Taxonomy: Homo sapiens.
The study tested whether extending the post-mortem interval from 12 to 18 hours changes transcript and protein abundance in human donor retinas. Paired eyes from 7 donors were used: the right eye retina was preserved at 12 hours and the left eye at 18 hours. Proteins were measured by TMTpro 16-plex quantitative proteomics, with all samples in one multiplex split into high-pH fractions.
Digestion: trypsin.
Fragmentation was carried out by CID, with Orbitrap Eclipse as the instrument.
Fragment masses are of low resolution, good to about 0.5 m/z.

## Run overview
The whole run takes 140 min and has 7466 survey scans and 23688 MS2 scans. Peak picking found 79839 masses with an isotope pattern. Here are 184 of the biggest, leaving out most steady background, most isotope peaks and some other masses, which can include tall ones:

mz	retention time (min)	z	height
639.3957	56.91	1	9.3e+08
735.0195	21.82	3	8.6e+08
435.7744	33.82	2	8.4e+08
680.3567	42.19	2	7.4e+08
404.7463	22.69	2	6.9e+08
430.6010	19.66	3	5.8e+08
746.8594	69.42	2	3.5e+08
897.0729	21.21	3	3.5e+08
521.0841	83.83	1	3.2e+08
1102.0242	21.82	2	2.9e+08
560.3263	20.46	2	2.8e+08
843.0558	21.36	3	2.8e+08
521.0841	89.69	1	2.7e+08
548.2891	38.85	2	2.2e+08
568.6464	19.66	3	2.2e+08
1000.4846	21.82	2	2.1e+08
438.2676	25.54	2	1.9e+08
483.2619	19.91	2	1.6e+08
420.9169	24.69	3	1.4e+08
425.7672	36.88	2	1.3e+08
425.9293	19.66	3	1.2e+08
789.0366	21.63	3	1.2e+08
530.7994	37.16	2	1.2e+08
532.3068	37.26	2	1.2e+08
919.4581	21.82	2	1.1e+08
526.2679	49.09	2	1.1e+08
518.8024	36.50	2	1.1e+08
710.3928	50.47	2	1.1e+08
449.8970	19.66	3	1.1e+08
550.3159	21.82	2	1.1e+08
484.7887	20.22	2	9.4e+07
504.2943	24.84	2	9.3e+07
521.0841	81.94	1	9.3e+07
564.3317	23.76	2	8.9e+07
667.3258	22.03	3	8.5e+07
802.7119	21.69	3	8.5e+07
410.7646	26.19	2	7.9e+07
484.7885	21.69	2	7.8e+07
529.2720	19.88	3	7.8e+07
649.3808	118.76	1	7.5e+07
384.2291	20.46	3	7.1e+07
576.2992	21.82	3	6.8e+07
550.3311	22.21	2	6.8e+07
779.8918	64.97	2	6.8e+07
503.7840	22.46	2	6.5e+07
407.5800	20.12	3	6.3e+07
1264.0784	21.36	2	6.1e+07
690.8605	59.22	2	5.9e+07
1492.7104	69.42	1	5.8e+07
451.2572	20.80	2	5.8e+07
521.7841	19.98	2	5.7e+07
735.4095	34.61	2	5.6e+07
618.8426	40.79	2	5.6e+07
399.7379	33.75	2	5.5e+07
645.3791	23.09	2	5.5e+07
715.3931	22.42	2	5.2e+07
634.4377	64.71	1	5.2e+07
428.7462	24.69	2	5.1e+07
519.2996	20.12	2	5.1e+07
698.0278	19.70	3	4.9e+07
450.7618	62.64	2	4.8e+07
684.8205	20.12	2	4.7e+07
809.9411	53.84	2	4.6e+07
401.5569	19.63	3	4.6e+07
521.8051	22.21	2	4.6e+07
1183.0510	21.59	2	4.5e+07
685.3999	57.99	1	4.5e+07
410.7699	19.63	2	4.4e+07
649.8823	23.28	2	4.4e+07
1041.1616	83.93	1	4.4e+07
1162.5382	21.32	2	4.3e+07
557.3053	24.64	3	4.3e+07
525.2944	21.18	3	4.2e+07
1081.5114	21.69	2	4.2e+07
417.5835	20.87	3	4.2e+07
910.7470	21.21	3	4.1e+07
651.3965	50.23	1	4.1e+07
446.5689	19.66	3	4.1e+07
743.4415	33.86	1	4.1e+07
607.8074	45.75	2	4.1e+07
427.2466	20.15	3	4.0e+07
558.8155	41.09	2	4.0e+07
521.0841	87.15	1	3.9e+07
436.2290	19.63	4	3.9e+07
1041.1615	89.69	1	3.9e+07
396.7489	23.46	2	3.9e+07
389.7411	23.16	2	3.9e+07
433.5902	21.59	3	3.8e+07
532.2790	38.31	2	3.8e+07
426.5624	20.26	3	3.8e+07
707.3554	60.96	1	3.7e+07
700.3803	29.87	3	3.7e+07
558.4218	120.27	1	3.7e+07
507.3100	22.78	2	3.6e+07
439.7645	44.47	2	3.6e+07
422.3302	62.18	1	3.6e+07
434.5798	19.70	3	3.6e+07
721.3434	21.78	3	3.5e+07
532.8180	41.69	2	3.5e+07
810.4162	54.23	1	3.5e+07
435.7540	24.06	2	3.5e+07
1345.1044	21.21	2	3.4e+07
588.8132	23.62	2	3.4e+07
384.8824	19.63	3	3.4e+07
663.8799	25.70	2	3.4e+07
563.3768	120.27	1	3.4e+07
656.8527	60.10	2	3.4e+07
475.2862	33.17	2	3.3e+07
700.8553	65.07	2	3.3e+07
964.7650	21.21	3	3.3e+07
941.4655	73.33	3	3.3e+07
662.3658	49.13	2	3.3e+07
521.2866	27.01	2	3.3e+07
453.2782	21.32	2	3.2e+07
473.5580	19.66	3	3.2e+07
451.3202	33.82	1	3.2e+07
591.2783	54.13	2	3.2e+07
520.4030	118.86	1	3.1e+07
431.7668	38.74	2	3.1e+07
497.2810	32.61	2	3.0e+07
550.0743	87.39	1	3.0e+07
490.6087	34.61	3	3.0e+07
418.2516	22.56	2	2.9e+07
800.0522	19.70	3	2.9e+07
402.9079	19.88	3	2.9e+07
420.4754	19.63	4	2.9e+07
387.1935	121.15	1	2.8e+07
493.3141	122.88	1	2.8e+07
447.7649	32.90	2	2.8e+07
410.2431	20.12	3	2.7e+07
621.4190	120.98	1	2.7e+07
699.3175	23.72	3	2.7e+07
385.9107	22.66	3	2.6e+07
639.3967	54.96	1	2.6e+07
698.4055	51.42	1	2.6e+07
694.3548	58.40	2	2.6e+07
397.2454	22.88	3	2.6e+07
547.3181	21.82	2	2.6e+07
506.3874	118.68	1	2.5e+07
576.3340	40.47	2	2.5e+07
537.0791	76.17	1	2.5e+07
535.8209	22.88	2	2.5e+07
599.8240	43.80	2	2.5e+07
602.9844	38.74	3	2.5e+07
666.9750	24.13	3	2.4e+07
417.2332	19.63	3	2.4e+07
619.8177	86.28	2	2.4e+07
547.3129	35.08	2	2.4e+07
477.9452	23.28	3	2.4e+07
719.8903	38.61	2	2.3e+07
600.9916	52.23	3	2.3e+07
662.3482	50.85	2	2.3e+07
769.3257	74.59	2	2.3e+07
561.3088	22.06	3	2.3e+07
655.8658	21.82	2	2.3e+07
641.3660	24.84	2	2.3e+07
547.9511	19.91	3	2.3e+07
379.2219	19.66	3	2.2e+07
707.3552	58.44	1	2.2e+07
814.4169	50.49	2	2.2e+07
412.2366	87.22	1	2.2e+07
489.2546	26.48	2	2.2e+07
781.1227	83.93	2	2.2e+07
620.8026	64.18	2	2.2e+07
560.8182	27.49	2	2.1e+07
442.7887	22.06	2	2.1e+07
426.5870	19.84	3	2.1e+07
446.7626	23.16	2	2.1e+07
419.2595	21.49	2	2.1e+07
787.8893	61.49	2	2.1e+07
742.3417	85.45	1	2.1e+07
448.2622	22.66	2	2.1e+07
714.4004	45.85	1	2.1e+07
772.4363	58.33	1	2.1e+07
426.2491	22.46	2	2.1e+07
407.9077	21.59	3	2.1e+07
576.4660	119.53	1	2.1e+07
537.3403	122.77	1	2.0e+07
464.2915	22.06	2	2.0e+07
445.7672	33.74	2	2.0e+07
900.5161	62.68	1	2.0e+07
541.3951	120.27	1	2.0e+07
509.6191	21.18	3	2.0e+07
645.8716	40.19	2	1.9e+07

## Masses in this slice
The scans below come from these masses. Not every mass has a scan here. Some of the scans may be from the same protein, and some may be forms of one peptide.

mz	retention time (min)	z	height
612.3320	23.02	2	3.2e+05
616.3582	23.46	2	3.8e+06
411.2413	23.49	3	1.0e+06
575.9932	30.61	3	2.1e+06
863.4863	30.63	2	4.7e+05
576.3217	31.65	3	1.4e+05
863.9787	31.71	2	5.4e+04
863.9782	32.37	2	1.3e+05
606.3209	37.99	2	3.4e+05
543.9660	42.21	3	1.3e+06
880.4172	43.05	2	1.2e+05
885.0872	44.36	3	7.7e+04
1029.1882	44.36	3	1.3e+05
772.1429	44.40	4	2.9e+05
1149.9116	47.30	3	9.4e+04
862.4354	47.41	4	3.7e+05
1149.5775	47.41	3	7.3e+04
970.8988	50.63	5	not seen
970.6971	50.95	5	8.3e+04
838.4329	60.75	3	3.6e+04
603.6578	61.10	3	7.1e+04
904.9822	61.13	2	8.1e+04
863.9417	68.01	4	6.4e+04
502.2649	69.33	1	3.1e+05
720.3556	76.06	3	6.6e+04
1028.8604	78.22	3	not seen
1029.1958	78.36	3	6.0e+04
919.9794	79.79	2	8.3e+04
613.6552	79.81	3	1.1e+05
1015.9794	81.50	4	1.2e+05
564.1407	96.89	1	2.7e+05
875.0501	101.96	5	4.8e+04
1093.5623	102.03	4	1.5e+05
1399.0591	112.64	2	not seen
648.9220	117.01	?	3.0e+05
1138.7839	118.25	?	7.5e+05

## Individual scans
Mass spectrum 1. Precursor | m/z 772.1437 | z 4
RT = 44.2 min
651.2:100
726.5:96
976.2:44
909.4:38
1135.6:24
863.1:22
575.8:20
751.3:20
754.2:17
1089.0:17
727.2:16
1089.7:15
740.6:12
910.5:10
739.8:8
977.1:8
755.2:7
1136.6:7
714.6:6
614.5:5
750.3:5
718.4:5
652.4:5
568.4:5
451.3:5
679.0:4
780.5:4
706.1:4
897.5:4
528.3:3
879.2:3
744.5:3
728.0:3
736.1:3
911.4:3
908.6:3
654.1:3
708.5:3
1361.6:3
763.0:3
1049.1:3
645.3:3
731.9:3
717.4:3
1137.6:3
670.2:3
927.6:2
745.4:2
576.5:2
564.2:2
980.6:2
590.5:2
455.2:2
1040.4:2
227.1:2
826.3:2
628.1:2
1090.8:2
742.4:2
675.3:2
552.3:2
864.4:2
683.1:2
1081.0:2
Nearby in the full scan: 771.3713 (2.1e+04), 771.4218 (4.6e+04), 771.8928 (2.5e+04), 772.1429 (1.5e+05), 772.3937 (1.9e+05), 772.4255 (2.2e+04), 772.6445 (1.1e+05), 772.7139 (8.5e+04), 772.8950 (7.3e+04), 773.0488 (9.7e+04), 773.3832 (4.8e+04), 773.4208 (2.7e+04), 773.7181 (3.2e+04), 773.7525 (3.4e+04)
What each peak is:
451.3: y1
552.3: b2
575.8: y11+++
651.2: b3 or y13+++
679.0: y7++
714.6: y8++
726.5: y15+++
780.5: b4
863.1: y11++
909.4: b5
910.5: b5 M+1
927.6: y12++
976.2: y13++
980.6: y3-H2O
1089.0: y15++
1135.6: b7
1136.6: b7 M+1
1361.6: b9
Proposed sequence: [+304.2071]-SC[+57.0215]VEEPEPEPEAAEGDGDK[+304.2071]K[+304.2071], high

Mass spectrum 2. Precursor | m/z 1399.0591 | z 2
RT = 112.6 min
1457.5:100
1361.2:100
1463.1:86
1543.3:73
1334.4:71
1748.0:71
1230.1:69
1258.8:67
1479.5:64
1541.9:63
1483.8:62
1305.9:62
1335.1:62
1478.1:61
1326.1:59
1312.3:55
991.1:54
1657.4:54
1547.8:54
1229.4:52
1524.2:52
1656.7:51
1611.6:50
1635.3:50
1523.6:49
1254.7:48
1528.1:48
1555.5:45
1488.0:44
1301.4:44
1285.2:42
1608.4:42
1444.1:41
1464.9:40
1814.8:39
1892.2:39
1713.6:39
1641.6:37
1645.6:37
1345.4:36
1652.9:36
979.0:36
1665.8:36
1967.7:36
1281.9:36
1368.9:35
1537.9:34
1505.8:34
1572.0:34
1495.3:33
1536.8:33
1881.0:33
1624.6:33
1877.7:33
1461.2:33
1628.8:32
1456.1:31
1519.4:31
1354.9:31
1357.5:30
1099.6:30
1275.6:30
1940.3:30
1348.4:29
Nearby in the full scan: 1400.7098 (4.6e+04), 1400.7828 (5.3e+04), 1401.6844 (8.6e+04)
What each peak is: no assignments
Proposed sequence: none found

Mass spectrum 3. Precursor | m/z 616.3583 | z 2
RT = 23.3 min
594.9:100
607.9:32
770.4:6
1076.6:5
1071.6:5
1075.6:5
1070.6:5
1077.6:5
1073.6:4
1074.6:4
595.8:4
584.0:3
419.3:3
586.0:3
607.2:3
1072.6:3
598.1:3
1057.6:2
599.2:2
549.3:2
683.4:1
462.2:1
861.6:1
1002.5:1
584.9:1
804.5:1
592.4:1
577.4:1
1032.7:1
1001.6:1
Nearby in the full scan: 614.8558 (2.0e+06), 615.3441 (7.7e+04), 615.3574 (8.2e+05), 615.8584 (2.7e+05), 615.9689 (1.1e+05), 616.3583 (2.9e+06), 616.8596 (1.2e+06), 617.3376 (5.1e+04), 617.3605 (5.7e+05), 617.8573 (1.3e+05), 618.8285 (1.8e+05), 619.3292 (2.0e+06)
What each peak is:
462.2: b1
549.3: b2
592.4: a3
770.4: y8
804.5: b5
Proposed sequence: [+304.2071]-R[+0.9840]SAPSGPVR, fairly high

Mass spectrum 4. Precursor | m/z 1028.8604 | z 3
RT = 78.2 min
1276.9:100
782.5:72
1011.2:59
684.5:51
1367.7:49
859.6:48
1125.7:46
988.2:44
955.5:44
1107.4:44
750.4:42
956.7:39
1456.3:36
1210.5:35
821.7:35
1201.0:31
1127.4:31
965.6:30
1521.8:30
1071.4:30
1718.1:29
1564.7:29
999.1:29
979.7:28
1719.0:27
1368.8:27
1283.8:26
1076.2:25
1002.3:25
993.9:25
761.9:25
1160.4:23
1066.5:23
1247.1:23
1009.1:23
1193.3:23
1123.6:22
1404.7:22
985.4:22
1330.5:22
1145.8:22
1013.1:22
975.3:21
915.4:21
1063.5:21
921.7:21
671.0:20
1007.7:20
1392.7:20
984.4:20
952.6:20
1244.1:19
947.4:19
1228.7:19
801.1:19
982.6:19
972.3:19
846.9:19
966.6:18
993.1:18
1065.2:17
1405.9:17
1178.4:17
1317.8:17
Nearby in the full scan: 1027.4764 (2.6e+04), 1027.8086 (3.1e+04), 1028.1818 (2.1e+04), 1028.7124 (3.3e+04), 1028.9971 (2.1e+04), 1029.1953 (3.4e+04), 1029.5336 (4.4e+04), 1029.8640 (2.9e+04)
What each peak is:
684.5: y13++
750.4: b5
782.5: y15++
801.1: b14-H2O++
821.7: b6
846.9: y16++
859.6: b15++
955.5: y9
965.6: b17++
979.7: b8
1066.5: y10-H2O
1367.7: y13
1368.8: y13 M+1
1392.7: b12
1521.8: b13
1718.1: b15
1719.0: b15 M+1
Proposed sequence: [+304.2071]-SSSALASANLADEPVPDAEPEDGLLGVR, fairly high

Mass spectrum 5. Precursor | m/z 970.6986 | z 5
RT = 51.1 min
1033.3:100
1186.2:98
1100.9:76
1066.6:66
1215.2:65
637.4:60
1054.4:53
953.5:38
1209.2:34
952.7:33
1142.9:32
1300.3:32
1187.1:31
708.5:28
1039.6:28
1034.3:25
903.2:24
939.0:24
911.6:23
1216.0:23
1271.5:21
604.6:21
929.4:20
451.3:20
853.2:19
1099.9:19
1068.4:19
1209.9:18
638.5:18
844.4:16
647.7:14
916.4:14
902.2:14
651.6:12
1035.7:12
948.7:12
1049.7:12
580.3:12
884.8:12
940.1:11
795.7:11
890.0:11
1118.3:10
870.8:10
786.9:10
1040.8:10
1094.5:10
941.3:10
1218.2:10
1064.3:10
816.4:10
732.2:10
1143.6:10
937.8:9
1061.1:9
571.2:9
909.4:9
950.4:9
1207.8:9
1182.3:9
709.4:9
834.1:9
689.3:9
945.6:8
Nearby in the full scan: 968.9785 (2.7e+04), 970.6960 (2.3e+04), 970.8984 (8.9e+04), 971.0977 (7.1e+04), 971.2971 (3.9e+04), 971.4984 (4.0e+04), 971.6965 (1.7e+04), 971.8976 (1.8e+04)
What each peak is:
451.3: y1
580.3: y2
637.4: y3
638.5: y3 M+1
708.5: y4
709.4: y4 M+1
952.7: y6
1033.3: b13++
1039.6: y7
1066.6: b21+++
1186.2: b24+++
1207.8: y9
1215.2: b25+++
1300.3: b28+++ or y19-H2O++
Proposed sequence: [+304.2071]-QAEVANQETK[+304.2071]EDLPAEN[+0.9840]GETK[+304.2071]TEESPASDEAGEK[+304.2071], low; [+304.2071]-QAEVAN[+0.9840]QETK[+304.2071]EDLPAENGETK[+304.2071]TEESPASDEAGEK[+304.2071], very low; [+304.2071]-QAEVANQETK[+304.2071]EDLPAENGETK[+304.2071]TEESPASDEAGEK[+304.2071] as its M+1 isotope, very low

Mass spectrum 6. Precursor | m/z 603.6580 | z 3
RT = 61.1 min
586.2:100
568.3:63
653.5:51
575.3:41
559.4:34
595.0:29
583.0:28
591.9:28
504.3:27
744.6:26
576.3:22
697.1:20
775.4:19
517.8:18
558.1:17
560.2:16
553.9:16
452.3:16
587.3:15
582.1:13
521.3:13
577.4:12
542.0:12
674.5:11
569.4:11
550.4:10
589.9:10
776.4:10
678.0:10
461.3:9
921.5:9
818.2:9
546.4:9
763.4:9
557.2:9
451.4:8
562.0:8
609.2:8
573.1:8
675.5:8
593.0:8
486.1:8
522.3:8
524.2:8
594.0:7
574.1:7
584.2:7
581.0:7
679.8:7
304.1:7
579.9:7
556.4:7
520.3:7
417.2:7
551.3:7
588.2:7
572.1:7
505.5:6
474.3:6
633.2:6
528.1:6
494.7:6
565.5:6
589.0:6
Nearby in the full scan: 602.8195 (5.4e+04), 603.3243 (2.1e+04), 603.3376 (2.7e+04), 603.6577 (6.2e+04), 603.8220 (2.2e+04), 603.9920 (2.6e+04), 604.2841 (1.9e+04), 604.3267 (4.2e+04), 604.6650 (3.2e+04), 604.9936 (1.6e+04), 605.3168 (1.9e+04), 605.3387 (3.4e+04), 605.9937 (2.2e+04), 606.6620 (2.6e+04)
What each peak is:
304.1: y2
417.2: y3
504.3: y4
505.5: y4 M+1
517.8: b7++
557.2: y5-H2O
559.4: b8-H2O++
568.3: b8++
575.3: y5
653.5: b10++
674.5: y6
697.1: b11++
744.6: b12-H2O++
763.4: b4
775.4: y7
776.4: y7 M+1
818.2: b13++
921.5: b6
Proposed sequence: [+304.2071]-DVDETGITVASLER, fairly high

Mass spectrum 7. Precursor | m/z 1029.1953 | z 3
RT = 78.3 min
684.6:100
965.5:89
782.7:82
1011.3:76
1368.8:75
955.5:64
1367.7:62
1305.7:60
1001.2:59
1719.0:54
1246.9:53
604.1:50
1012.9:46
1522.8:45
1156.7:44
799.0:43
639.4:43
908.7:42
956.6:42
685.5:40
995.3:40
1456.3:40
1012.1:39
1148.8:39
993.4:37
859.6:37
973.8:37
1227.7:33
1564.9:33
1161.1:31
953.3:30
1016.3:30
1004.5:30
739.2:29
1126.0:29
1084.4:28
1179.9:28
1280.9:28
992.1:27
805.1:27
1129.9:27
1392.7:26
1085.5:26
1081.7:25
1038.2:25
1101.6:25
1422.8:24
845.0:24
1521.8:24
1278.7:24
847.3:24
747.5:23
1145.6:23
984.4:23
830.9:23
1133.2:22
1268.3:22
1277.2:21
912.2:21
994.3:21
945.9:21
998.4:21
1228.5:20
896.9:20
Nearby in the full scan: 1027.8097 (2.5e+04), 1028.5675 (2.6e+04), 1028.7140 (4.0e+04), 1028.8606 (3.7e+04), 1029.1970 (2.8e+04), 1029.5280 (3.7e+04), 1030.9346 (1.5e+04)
What each peak is:
684.6: y13++
782.7: y15++
847.3: y16++
859.6: b15++
955.5: y9
956.6: y9 M+1
965.5: b17++
992.1: b18-H2O++
1001.2: b18++
1084.4: y10
1367.7: y13
1368.8: b25-H2O++
1392.7: b12
1521.8: b13
Proposed sequence: [+304.2071]-SSSALASANLADEPVPDAEPEDGLLGVR as its M+1 isotope, low

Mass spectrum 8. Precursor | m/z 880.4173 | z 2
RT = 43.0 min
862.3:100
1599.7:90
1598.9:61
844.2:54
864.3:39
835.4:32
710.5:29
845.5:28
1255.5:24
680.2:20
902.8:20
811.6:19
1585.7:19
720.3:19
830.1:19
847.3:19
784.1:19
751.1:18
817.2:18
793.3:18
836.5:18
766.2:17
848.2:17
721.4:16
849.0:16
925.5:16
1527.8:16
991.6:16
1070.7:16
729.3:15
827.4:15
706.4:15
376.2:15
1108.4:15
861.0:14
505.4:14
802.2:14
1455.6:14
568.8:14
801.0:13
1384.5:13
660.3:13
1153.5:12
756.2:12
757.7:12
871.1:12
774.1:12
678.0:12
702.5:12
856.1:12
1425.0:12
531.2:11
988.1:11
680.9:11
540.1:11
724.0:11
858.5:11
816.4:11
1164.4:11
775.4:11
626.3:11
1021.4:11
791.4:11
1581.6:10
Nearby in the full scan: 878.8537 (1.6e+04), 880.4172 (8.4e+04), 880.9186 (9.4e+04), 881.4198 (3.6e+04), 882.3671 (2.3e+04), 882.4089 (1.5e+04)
What each peak is:
376.2: b1
505.4: b2
835.4: y7
836.5: y7 M+1
925.5: b6
1021.4: y9
1108.4: y10
1255.5: y11
1384.5: y12
1585.7: b12
Proposed sequence: [+304.2071]-AEFSGEC[+57.0215]SNLADR, fairly high

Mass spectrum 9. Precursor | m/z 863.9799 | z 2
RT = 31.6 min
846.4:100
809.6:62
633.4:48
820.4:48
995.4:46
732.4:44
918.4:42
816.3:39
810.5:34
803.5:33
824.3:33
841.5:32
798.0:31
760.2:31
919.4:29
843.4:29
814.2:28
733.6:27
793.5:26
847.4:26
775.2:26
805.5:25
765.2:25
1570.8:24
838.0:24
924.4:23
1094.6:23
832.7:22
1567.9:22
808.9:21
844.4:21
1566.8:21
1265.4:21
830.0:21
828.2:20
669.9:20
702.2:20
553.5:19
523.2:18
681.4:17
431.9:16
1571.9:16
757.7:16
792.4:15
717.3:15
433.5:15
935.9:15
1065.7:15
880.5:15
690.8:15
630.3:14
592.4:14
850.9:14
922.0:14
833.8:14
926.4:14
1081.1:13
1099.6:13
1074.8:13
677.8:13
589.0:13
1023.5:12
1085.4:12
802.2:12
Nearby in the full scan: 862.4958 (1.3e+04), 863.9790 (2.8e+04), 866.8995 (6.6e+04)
What each peak is:
433.5: b1 or y1-H2O
633.4: b3
681.4: y3
732.4: b4
792.4: y4-NH3
803.5: b5
809.6: y4
810.5: y4 M+1
918.4: b6
919.4: b6 M+1
924.4: y5
995.4: y6
1094.6: y7
Proposed sequence: [+304.2071]-QAEVAN[+0.9840]QETK[+304.2071], high

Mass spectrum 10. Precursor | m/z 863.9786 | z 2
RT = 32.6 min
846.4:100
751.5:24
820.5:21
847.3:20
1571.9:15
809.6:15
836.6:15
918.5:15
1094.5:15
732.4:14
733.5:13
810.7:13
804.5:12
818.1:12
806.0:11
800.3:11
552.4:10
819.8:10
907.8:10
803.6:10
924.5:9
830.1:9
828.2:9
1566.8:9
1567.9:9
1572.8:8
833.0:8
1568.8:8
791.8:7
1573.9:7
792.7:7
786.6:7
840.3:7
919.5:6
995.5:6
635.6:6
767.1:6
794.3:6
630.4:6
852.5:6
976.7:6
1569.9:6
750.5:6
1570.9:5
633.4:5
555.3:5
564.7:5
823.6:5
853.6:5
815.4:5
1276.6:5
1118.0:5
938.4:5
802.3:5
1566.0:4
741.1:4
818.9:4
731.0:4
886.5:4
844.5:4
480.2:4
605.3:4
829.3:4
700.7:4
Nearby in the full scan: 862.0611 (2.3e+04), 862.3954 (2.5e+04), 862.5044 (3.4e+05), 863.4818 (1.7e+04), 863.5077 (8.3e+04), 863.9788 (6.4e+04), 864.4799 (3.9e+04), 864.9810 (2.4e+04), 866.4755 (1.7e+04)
Same precursor as scan 9. Recurring here: that scan's b3, b4, b5, b6, y4, y5 and y6.
What each peak is:
552.4: y2
633.4: b3
732.4: b4
786.6: b5-NH3
803.6: b5
809.6: y4
918.5: b6
919.5: b6 M+1
924.5: y5
995.5: y6
Proposed sequence: [+304.2071]-QAEVAN[+0.9840]QETK[+304.2071], high

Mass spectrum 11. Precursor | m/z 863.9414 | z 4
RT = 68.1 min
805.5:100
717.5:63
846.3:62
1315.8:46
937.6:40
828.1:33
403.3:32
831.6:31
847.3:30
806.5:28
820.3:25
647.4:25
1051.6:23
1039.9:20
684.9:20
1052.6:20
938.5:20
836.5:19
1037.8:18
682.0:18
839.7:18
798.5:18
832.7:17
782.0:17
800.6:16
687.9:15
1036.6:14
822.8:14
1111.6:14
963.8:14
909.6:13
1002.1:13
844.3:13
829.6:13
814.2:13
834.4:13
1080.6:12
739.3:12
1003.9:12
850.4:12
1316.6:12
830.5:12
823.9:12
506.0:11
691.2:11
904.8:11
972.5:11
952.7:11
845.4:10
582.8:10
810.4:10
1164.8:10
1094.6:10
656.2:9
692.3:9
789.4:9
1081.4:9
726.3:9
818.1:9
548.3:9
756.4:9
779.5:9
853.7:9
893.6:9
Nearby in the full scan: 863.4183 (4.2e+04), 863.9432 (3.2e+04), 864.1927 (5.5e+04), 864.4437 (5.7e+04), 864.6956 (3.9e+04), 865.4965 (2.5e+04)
What each peak is:
403.3: y4++
548.3: a3
805.5: y4
937.6: y14++
1036.6: b7
1080.6: y17++
1164.8: b9
Proposed sequence: [+304.2071]-IGTETTEGAESAQPEAEELEATVPQEK[+304.2071], fairly high

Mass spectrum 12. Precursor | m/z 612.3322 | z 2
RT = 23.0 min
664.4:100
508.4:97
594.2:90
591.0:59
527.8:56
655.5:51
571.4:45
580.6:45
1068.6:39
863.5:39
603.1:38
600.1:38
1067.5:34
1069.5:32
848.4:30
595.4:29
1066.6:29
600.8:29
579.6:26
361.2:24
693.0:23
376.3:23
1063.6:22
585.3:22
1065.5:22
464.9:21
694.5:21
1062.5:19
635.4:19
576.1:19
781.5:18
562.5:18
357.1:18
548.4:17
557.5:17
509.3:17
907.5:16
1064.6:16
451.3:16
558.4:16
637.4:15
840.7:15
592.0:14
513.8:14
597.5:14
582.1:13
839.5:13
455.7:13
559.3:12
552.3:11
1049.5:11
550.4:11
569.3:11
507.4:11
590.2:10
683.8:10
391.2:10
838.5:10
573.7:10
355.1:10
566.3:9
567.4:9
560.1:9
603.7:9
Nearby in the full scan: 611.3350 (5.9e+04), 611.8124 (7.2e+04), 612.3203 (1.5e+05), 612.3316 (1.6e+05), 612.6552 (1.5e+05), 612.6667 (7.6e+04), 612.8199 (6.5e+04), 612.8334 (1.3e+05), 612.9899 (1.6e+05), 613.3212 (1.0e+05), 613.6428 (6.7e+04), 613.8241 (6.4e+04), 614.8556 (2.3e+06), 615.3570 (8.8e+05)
What each peak is: no assignments
Proposed sequence: no reliable match

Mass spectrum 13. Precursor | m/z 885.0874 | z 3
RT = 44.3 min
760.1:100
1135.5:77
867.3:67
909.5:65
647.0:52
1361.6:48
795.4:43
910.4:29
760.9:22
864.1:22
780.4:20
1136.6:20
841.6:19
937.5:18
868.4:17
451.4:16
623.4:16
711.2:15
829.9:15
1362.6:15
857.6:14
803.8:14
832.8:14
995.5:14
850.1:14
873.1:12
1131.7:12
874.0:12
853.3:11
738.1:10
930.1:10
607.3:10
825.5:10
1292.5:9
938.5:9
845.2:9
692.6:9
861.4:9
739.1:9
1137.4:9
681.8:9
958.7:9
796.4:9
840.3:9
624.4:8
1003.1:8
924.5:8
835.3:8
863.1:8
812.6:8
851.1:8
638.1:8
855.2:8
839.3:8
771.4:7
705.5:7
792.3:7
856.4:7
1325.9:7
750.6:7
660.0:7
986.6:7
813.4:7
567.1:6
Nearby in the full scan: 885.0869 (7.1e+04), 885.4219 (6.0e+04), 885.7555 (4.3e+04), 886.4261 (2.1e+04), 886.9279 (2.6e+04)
Compared with scan 1, this peptide measures about 432.31 Da lighter. The peaks in common include scan 1's b4, b5, b7, b9 and y1. Shifted by that mass, divided by the ion's charge: that scan's y11++ to 647.0 (y10++ here), y12++ to 711.2 (y11++ here), y13++ to 760.1 (y12++ here), y15++ to 873.1 (y14++ here).
What each peak is:
451.4: y1
623.4: y3
624.4: y3 M+1
647.0: y10++
681.8: b9++
711.2: y11++
760.1: y12++
780.4: b4
795.4: y5
796.4: y5 M+1
829.9: b12++
873.1: y14++
909.5: b5
910.4: b5 M+1
924.5: y6
930.1: b14++
937.5: y15++
958.7: b15++
995.5: y7
1131.7: y18++
1135.5: b7
1136.6: b7 M+1
1292.5: y10
1361.6: b9
1362.6: b9 M+1
Proposed sequence: [+304.2071]-SC[+57.0215]VEEPEPEPEAAEGDGDK[+304.2071], high

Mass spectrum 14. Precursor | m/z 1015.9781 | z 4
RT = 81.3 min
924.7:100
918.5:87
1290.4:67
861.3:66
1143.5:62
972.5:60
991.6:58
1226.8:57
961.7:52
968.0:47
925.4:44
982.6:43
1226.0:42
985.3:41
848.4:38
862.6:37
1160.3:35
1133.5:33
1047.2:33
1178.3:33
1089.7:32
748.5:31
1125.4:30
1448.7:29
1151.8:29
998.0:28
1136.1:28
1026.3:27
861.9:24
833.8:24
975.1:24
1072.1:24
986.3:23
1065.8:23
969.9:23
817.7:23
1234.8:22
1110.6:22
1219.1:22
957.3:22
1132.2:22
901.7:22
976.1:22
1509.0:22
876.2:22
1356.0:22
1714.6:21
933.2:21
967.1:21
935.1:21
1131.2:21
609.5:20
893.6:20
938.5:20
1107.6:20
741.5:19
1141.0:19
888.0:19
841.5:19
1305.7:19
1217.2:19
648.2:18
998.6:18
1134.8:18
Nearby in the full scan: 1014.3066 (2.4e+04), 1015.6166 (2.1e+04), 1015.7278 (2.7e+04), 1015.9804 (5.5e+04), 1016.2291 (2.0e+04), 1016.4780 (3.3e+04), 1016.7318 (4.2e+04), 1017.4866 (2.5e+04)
What each peak is:
748.5: b4
848.4: y7
861.3: b5 or y12++
918.5: y13++
982.6: y14++
1047.2: y15++
1089.7: y9
1131.2: y17-H2O++
1160.3: y10
1217.2: y19-H2O++
1226.0: y19++
1290.4: y20++
1356.0: y21++
Proposed sequence: [+304.2071]-DNLTLWTSDMQGDGEEQNK[+304.2071]EALQDVEDENQ as its M+1 isotope, fairly high

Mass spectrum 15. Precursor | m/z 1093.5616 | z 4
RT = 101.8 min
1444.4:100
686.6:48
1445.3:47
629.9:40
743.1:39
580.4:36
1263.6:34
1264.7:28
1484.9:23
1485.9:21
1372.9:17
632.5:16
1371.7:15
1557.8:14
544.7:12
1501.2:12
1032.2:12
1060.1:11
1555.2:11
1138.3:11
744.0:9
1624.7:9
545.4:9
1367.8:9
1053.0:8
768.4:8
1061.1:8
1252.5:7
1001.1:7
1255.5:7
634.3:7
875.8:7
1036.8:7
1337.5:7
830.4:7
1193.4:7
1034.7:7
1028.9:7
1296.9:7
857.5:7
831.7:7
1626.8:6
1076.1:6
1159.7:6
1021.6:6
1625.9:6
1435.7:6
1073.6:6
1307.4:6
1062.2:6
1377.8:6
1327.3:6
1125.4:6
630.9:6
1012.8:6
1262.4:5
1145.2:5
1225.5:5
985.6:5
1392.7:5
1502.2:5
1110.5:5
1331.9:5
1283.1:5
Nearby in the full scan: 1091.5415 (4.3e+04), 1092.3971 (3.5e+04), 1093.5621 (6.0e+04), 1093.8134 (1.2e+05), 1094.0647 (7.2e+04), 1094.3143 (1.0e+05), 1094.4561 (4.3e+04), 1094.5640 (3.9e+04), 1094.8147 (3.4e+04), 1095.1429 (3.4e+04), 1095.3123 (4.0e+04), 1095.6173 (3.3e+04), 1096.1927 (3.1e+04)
What each peak is:
580.4: y2
629.9: b9++
632.5: y9++
634.3: b3
686.6: b10++
743.1: b11++
830.4: b5
1032.2: y18++
1159.7: b8
1262.4: b23++
1263.6: y9
1264.7: y9 M+1
1331.9: y25++
1371.7: b10
1444.4: y28++
1484.9: b11
1485.9: b11 M+1
1501.2: y29++
1555.2: b30++
1557.8: y30++
Proposed sequence: [+304.2071]-AEEPVEEAVIIPGADADAAVGTLVSAAEGAPGEEAEAEK[+304.2071], fairly high

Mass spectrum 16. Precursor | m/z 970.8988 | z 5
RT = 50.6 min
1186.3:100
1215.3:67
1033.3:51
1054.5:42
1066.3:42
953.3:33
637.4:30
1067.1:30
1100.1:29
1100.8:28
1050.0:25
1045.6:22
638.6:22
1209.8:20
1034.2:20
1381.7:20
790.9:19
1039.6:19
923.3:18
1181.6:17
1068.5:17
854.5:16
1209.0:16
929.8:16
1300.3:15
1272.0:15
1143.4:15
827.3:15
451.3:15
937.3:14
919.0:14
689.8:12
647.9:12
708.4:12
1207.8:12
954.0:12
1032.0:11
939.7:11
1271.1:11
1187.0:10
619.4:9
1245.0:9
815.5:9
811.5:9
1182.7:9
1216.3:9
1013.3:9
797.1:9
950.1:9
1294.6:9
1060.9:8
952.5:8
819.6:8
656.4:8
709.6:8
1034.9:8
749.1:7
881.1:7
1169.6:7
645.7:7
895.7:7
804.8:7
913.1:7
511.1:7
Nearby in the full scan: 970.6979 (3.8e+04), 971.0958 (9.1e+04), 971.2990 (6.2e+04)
What each peak is:
451.3: y1
619.4: y3-H2O
637.4: y3
647.9: y10++
708.4: y4
819.6: y5-H2O
854.5: b10++
919.0: b11++
952.5: y6
1033.3: b13++
1039.6: y7
1045.6: b7
1066.3: b21+++
1181.6: b16++
1207.8: y9
1215.3: b25+++
1245.0: y18++
1294.6: y10
1300.3: y19-H2O++ or b28+++
Proposed sequence: [+304.2071]-QAEVANQETK[+304.2071]EDLPAEN[+0.9840]GETK[+304.2071]TEESPASDEAGEK[+304.2071] as its M+1 isotope, fairly high; [+304.2071]-QAEVANQETK[+304.2071]EDLPAENGETK[+304.2071]TEESPASDEAGEK[+304.2071] as its M+2 isotope, very low
The 1 Da shift has two readings: isotope or deamidation.

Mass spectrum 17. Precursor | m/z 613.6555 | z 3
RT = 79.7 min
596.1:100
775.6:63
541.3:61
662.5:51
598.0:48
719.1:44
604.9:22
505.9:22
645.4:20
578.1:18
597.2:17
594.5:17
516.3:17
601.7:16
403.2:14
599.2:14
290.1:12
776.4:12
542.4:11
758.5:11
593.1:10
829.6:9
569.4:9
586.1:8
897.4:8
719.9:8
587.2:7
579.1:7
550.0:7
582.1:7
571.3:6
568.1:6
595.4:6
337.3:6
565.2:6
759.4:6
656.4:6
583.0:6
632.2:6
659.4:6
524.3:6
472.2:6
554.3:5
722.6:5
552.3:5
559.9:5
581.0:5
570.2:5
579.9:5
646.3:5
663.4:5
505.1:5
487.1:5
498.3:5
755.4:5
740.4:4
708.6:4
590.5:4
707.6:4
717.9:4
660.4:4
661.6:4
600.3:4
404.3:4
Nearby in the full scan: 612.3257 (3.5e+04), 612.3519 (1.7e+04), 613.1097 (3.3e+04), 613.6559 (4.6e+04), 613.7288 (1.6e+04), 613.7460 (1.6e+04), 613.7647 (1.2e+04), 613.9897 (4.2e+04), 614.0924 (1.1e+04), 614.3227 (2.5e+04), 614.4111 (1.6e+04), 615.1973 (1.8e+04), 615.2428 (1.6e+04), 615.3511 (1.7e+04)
What each peak is:
290.1: y2
403.2: y3
404.3: y3 M+1
498.3: y4-H2O
505.9: b6++
516.3: y4
541.3: b7++
552.3: a2
598.0: b8++
645.4: y5
646.3: y5 M+1
662.5: b9++
719.1: b10++
758.5: y6
759.4: y6 M+1
775.6: b11++
829.6: y7
897.4: b5
Proposed sequence: [+304.2071]-DC[+57.0215]TSELALELIDR, fairly high

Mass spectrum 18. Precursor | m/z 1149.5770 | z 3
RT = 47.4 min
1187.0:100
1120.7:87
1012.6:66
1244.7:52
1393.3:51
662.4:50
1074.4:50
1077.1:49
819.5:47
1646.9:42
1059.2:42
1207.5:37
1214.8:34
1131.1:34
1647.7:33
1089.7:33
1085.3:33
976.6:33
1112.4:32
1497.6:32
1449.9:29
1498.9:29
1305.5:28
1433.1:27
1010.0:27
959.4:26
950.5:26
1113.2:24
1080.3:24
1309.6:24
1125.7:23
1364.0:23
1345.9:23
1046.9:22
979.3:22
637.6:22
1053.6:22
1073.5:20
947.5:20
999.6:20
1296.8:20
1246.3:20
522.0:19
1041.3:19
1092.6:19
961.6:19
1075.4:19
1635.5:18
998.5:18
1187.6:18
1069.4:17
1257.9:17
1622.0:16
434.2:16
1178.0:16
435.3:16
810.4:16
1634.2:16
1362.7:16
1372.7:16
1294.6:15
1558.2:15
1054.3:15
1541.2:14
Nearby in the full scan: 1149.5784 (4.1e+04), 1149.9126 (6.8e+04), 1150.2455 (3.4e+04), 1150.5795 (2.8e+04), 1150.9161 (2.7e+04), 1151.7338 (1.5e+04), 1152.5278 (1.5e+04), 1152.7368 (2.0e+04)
What each peak is:
434.2: b1 or y1-NH3
662.4: b3
959.4: b6
1012.6: b13++
1074.4: b7
1075.4: b7 M+1
1077.1: b14++
1120.7: b15++
1187.0: y17++
1207.5: y9
1244.7: y18++
1294.6: y10
1296.8: b19-H2O++
1305.5: b19++
1309.6: y19++
1393.3: y21++
1449.9: y22++
1498.9: b23++
Proposed sequence: [+304.2071]-EDLPAEN[+0.9840]GETK[+304.2071]TEESPASDEAGEK[+304.2071], fairly high

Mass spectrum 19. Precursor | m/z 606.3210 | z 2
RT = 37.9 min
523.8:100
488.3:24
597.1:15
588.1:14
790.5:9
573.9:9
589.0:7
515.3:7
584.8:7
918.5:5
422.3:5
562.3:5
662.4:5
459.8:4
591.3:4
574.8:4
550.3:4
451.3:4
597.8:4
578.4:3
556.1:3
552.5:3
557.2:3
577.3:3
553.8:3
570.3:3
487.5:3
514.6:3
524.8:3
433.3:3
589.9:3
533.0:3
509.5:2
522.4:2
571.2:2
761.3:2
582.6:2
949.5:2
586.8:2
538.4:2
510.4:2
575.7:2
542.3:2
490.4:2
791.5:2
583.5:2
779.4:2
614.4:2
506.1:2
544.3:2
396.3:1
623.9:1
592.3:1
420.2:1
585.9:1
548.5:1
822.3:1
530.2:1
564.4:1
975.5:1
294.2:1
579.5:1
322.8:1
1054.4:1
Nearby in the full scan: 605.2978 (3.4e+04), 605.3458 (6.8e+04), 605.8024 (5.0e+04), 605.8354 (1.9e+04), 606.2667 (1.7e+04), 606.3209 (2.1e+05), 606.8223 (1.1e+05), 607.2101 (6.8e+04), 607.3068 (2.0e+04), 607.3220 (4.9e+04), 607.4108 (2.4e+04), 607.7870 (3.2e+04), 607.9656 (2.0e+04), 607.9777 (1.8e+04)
What each peak is:
422.3: y4
433.3: b1
550.3: y5
591.3: b3
592.3: b3 M+1
597.1: precursor-H2O++
662.4: b4
761.3: y8-H2O
790.5: b5
791.5: b5 M+1
918.5: b6
Proposed sequence: [+304.2071]-QSAAQQGAF, high

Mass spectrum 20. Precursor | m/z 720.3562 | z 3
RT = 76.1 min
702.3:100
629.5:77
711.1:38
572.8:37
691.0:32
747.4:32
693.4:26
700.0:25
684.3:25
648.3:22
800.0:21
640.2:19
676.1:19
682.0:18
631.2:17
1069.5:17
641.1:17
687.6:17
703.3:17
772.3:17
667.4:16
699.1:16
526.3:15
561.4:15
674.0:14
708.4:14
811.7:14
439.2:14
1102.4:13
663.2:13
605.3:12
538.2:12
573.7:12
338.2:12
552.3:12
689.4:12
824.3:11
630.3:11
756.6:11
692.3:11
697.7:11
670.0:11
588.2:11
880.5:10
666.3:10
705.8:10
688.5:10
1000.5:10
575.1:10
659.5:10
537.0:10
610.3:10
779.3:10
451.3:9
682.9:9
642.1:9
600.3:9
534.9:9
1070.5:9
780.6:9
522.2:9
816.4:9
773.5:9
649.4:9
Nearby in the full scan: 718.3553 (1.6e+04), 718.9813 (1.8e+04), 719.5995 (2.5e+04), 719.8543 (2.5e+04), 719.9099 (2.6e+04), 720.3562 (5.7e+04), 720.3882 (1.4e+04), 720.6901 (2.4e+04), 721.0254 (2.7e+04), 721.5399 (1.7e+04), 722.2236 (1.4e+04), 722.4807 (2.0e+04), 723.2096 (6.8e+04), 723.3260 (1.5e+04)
What each peak is:
561.4: y4
631.2: y5-NH3 or b8-H2O++
648.3: y5
649.4: y5 M+1
666.3: a3
691.0: b9++
747.4: b10-H2O++
756.6: b10++
779.3: y6
800.0: b11++
880.5: y7
Proposed sequence: [+304.2071]-IEFEEVDITMSEEQR, fairly high

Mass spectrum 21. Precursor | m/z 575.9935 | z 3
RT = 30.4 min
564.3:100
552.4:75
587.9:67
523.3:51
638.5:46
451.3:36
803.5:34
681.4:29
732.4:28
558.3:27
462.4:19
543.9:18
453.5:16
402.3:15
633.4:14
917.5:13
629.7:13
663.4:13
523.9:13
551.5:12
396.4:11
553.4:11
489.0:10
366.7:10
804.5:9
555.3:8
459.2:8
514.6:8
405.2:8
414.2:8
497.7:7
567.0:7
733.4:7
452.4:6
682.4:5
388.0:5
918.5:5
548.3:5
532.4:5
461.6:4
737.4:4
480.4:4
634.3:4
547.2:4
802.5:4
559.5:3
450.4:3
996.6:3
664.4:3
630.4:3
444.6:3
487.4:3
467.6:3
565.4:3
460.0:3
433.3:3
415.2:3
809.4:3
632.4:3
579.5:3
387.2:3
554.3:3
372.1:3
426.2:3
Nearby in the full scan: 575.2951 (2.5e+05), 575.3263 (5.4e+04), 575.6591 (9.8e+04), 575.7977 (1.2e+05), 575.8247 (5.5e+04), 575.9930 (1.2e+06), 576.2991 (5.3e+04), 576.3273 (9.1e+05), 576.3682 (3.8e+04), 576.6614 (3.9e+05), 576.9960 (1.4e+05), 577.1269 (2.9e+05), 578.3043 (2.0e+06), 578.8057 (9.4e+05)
Compared with scan 10, the neutral mass is about 0.98 Da lighter. Recurring here: scan 10's b3, b4, b5, y2 and y4.
What each peak is:
366.7: b4++
402.3: b5++
451.3: y1
452.4: y1 M+1
453.5: y5-H2O++
459.2: b6++
462.4: y5++
489.0: y6-H2O++
523.3: b7++
552.4: y2
553.4: y2 M+1
587.9: b8++
633.4: b3
634.3: b3 M+1
638.5: b9++
663.4: y3-H2O
681.4: y3
682.4: y3 M+1
732.4: b4
733.4: b4 M+1
803.5: b5
804.5: b5 M+1
809.4: y4
917.5: b6
918.5: b6 M+1
Proposed sequence: [+304.2071]-QAEVANQETK[+304.2071], high

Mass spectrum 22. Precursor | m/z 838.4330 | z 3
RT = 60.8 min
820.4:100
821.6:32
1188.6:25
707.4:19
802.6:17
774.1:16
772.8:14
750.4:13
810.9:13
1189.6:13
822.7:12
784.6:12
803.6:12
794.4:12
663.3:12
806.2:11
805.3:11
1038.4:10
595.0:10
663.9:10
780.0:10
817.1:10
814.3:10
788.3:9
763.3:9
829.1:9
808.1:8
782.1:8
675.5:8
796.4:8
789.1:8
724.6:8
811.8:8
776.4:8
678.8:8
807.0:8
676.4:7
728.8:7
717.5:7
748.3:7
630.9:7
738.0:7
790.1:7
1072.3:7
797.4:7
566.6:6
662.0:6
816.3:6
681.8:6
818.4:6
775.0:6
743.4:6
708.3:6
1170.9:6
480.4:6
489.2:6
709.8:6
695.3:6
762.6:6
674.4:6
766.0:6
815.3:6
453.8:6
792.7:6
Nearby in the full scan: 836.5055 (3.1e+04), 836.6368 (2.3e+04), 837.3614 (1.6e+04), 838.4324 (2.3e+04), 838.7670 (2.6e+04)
What each peak is:
489.2: y4
595.0: y11++ or b8++
663.3: y12++ or b9++
675.5: b3
763.3: y14++
1188.6: b8 or y11
Proposed sequence: [+304.2071]-EQIVVDLSHPGVSEDDQVSR, fairly high

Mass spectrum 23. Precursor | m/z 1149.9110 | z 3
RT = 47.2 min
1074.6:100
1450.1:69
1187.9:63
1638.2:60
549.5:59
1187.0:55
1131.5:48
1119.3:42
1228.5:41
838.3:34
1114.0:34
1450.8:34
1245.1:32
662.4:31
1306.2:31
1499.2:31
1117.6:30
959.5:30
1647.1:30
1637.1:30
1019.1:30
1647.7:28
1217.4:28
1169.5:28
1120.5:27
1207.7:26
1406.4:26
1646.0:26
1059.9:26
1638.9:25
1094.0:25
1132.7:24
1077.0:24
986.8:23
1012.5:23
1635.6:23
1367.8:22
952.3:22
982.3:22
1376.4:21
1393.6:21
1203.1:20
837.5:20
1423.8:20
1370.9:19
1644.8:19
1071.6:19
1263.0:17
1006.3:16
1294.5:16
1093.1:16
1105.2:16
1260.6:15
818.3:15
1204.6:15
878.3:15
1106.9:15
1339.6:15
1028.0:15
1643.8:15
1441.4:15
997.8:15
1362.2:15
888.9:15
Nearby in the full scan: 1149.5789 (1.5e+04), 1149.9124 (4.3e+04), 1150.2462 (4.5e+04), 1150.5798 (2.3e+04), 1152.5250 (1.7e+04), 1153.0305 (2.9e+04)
What each peak is:
549.5: b2
662.4: b3
837.5: y5
959.5: b6
1012.5: b13++
1074.6: b7
1077.0: b14++
1094.0: y15++
1131.5: b8
1132.7: b8 M+1
1169.5: b16++
1187.0: y17++
1204.6: b17++
1207.7: y9
1260.6: b9
1393.6: y21++
1423.8: y11
1450.1: y22++
1499.2: b23++
Proposed sequence: [+304.2071]-EDLPAEN[+0.9840]GETK[+304.2071]TEESPASDEAGEK[+304.2071] as its M+1 isotope, low

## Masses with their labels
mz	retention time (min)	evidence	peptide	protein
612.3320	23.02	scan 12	unknown	-
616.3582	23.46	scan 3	[+304.2071]-R[+0.9840]SAPSGPVR	RBMX
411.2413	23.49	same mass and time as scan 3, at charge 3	[+304.2071]-R[+0.9840]SAPSGPVR	RBMX
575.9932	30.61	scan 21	[+304.2071]-QAEVANQETK[+304.2071]	HMGN1
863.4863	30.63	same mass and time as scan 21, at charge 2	[+304.2071]-QAEVANQETK[+304.2071]	HMGN1
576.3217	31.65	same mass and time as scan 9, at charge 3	[+304.2071]-QAEVAN[+0.9840]QETK[+304.2071]	HMGN1
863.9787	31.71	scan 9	[+304.2071]-QAEVAN[+0.9840]QETK[+304.2071]	HMGN1
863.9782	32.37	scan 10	[+304.2071]-QAEVAN[+0.9840]QETK[+304.2071]	HMGN1
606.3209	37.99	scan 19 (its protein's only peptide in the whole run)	[+304.2071]-QSAAQQGAF	TRAPPC8 (rests on one peptide)
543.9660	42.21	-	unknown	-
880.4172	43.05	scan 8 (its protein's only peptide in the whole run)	[+304.2071]-AEFSGEC[+57.0215]SNLADR	CRYBB1 (rests on one peptide)
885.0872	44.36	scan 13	[+304.2071]-SC[+57.0215]VEEPEPEPEAAEGDGDK[+304.2071]	HDGF
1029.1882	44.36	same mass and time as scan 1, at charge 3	[+304.2071]-SC[+57.0215]VEEPEPEPEAAEGDGDK[+304.2071]K[+304.2071]	HDGF
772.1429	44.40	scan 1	[+304.2071]-SC[+57.0215]VEEPEPEPEAAEGDGDK[+304.2071]K[+304.2071]	HDGF
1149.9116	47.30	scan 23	[+304.2071]-EDLPAEN[+0.9840]GETK[+304.2071]TEESPASDEAGEK[+304.2071] as its M+1 isotope (only a guess)	HMGN1, if the peptide is right
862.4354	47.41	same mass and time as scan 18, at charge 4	[+304.2071]-EDLPAEN[+0.9840]GETK[+304.2071]TEESPASDEAGEK[+304.2071]	HMGN1
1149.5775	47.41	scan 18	[+304.2071]-EDLPAEN[+0.9840]GETK[+304.2071]TEESPASDEAGEK[+304.2071]	HMGN1
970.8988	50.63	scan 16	[+304.2071]-QAEVANQETK[+304.2071]EDLPAEN[+0.9840]GETK[+304.2071]TEESPASDEAGEK[+304.2071] as its M+1 isotope	HMGN1
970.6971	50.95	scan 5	[+304.2071]-QAEVANQETK[+304.2071]EDLPAEN[+0.9840]GETK[+304.2071]TEESPASDEAGEK[+304.2071] (uncertain)	HMGN1, if the peptide is right
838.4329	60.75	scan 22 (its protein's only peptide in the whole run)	[+304.2071]-EQIVVDLSHPGVSEDDQVSR	UGDH (rests on one peptide)
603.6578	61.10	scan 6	[+304.2071]-DVDETGITVASLER	ZC3H15
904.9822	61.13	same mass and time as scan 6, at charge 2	[+304.2071]-DVDETGITVASLER	ZC3H15
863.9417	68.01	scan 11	[+304.2071]-IGTETTEGAESAQPEAEELEATVPQEK[+304.2071]	AMPH
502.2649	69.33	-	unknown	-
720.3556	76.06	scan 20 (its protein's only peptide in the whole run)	[+304.2071]-IEFEEVDITMSEEQR	SH3BGRL2 (rests on one peptide)
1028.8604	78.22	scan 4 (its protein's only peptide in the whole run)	[+304.2071]-SSSALASANLADEPVPDAEPEDGLLGVR	CASKIN1 (rests on one peptide)
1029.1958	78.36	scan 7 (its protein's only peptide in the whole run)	[+304.2071]-SSSALASANLADEPVPDAEPEDGLLGVR as its M+1 isotope (uncertain)	CASKIN1, if the peptide is right (rests on one peptide)
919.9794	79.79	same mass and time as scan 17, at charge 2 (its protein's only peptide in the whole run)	[+304.2071]-DC[+57.0215]TSELALELIDR	PLCD4 (rests on one peptide)
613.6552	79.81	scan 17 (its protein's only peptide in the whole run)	[+304.2071]-DC[+57.0215]TSELALELIDR	PLCD4 (rests on one peptide)
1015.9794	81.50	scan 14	[+304.2071]-DNLTLWTSDMQGDGEEQNK[+304.2071]EALQDVEDENQ as its M+1 isotope	YWHAE
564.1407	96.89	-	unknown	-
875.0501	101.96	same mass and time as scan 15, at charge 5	[+304.2071]-AEEPVEEAVIIPGADADAAVGTLVSAAEGAPGEEAEAEK[+304.2071]	AMPH
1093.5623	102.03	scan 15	[+304.2071]-AEEPVEEAVIIPGADADAAVGTLVSAAEGAPGEEAEAEK[+304.2071]	AMPH
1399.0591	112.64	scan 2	unknown	-
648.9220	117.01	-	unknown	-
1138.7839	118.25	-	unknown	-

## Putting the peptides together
- Scans 1 and 13: 2 peptides of Hepatoma-derived growth factor (HDGF, P51858). These scans cover residues 107-126 of its 240 residues.
- Scans 9, 10, 16, 18 and 21: 3 peptides of Non-histone chromosomal protein HMG-14 (HMGN1, P05114). These scans cover residues 62-95 of its 100 residues. Scans 5 and 23 may belong here too.
- Scans 11 and 15: 2 peptides of Amphiphysin (AMPH, P49418). These scans cover residues 458-496 and 512-538 of its 695 residues.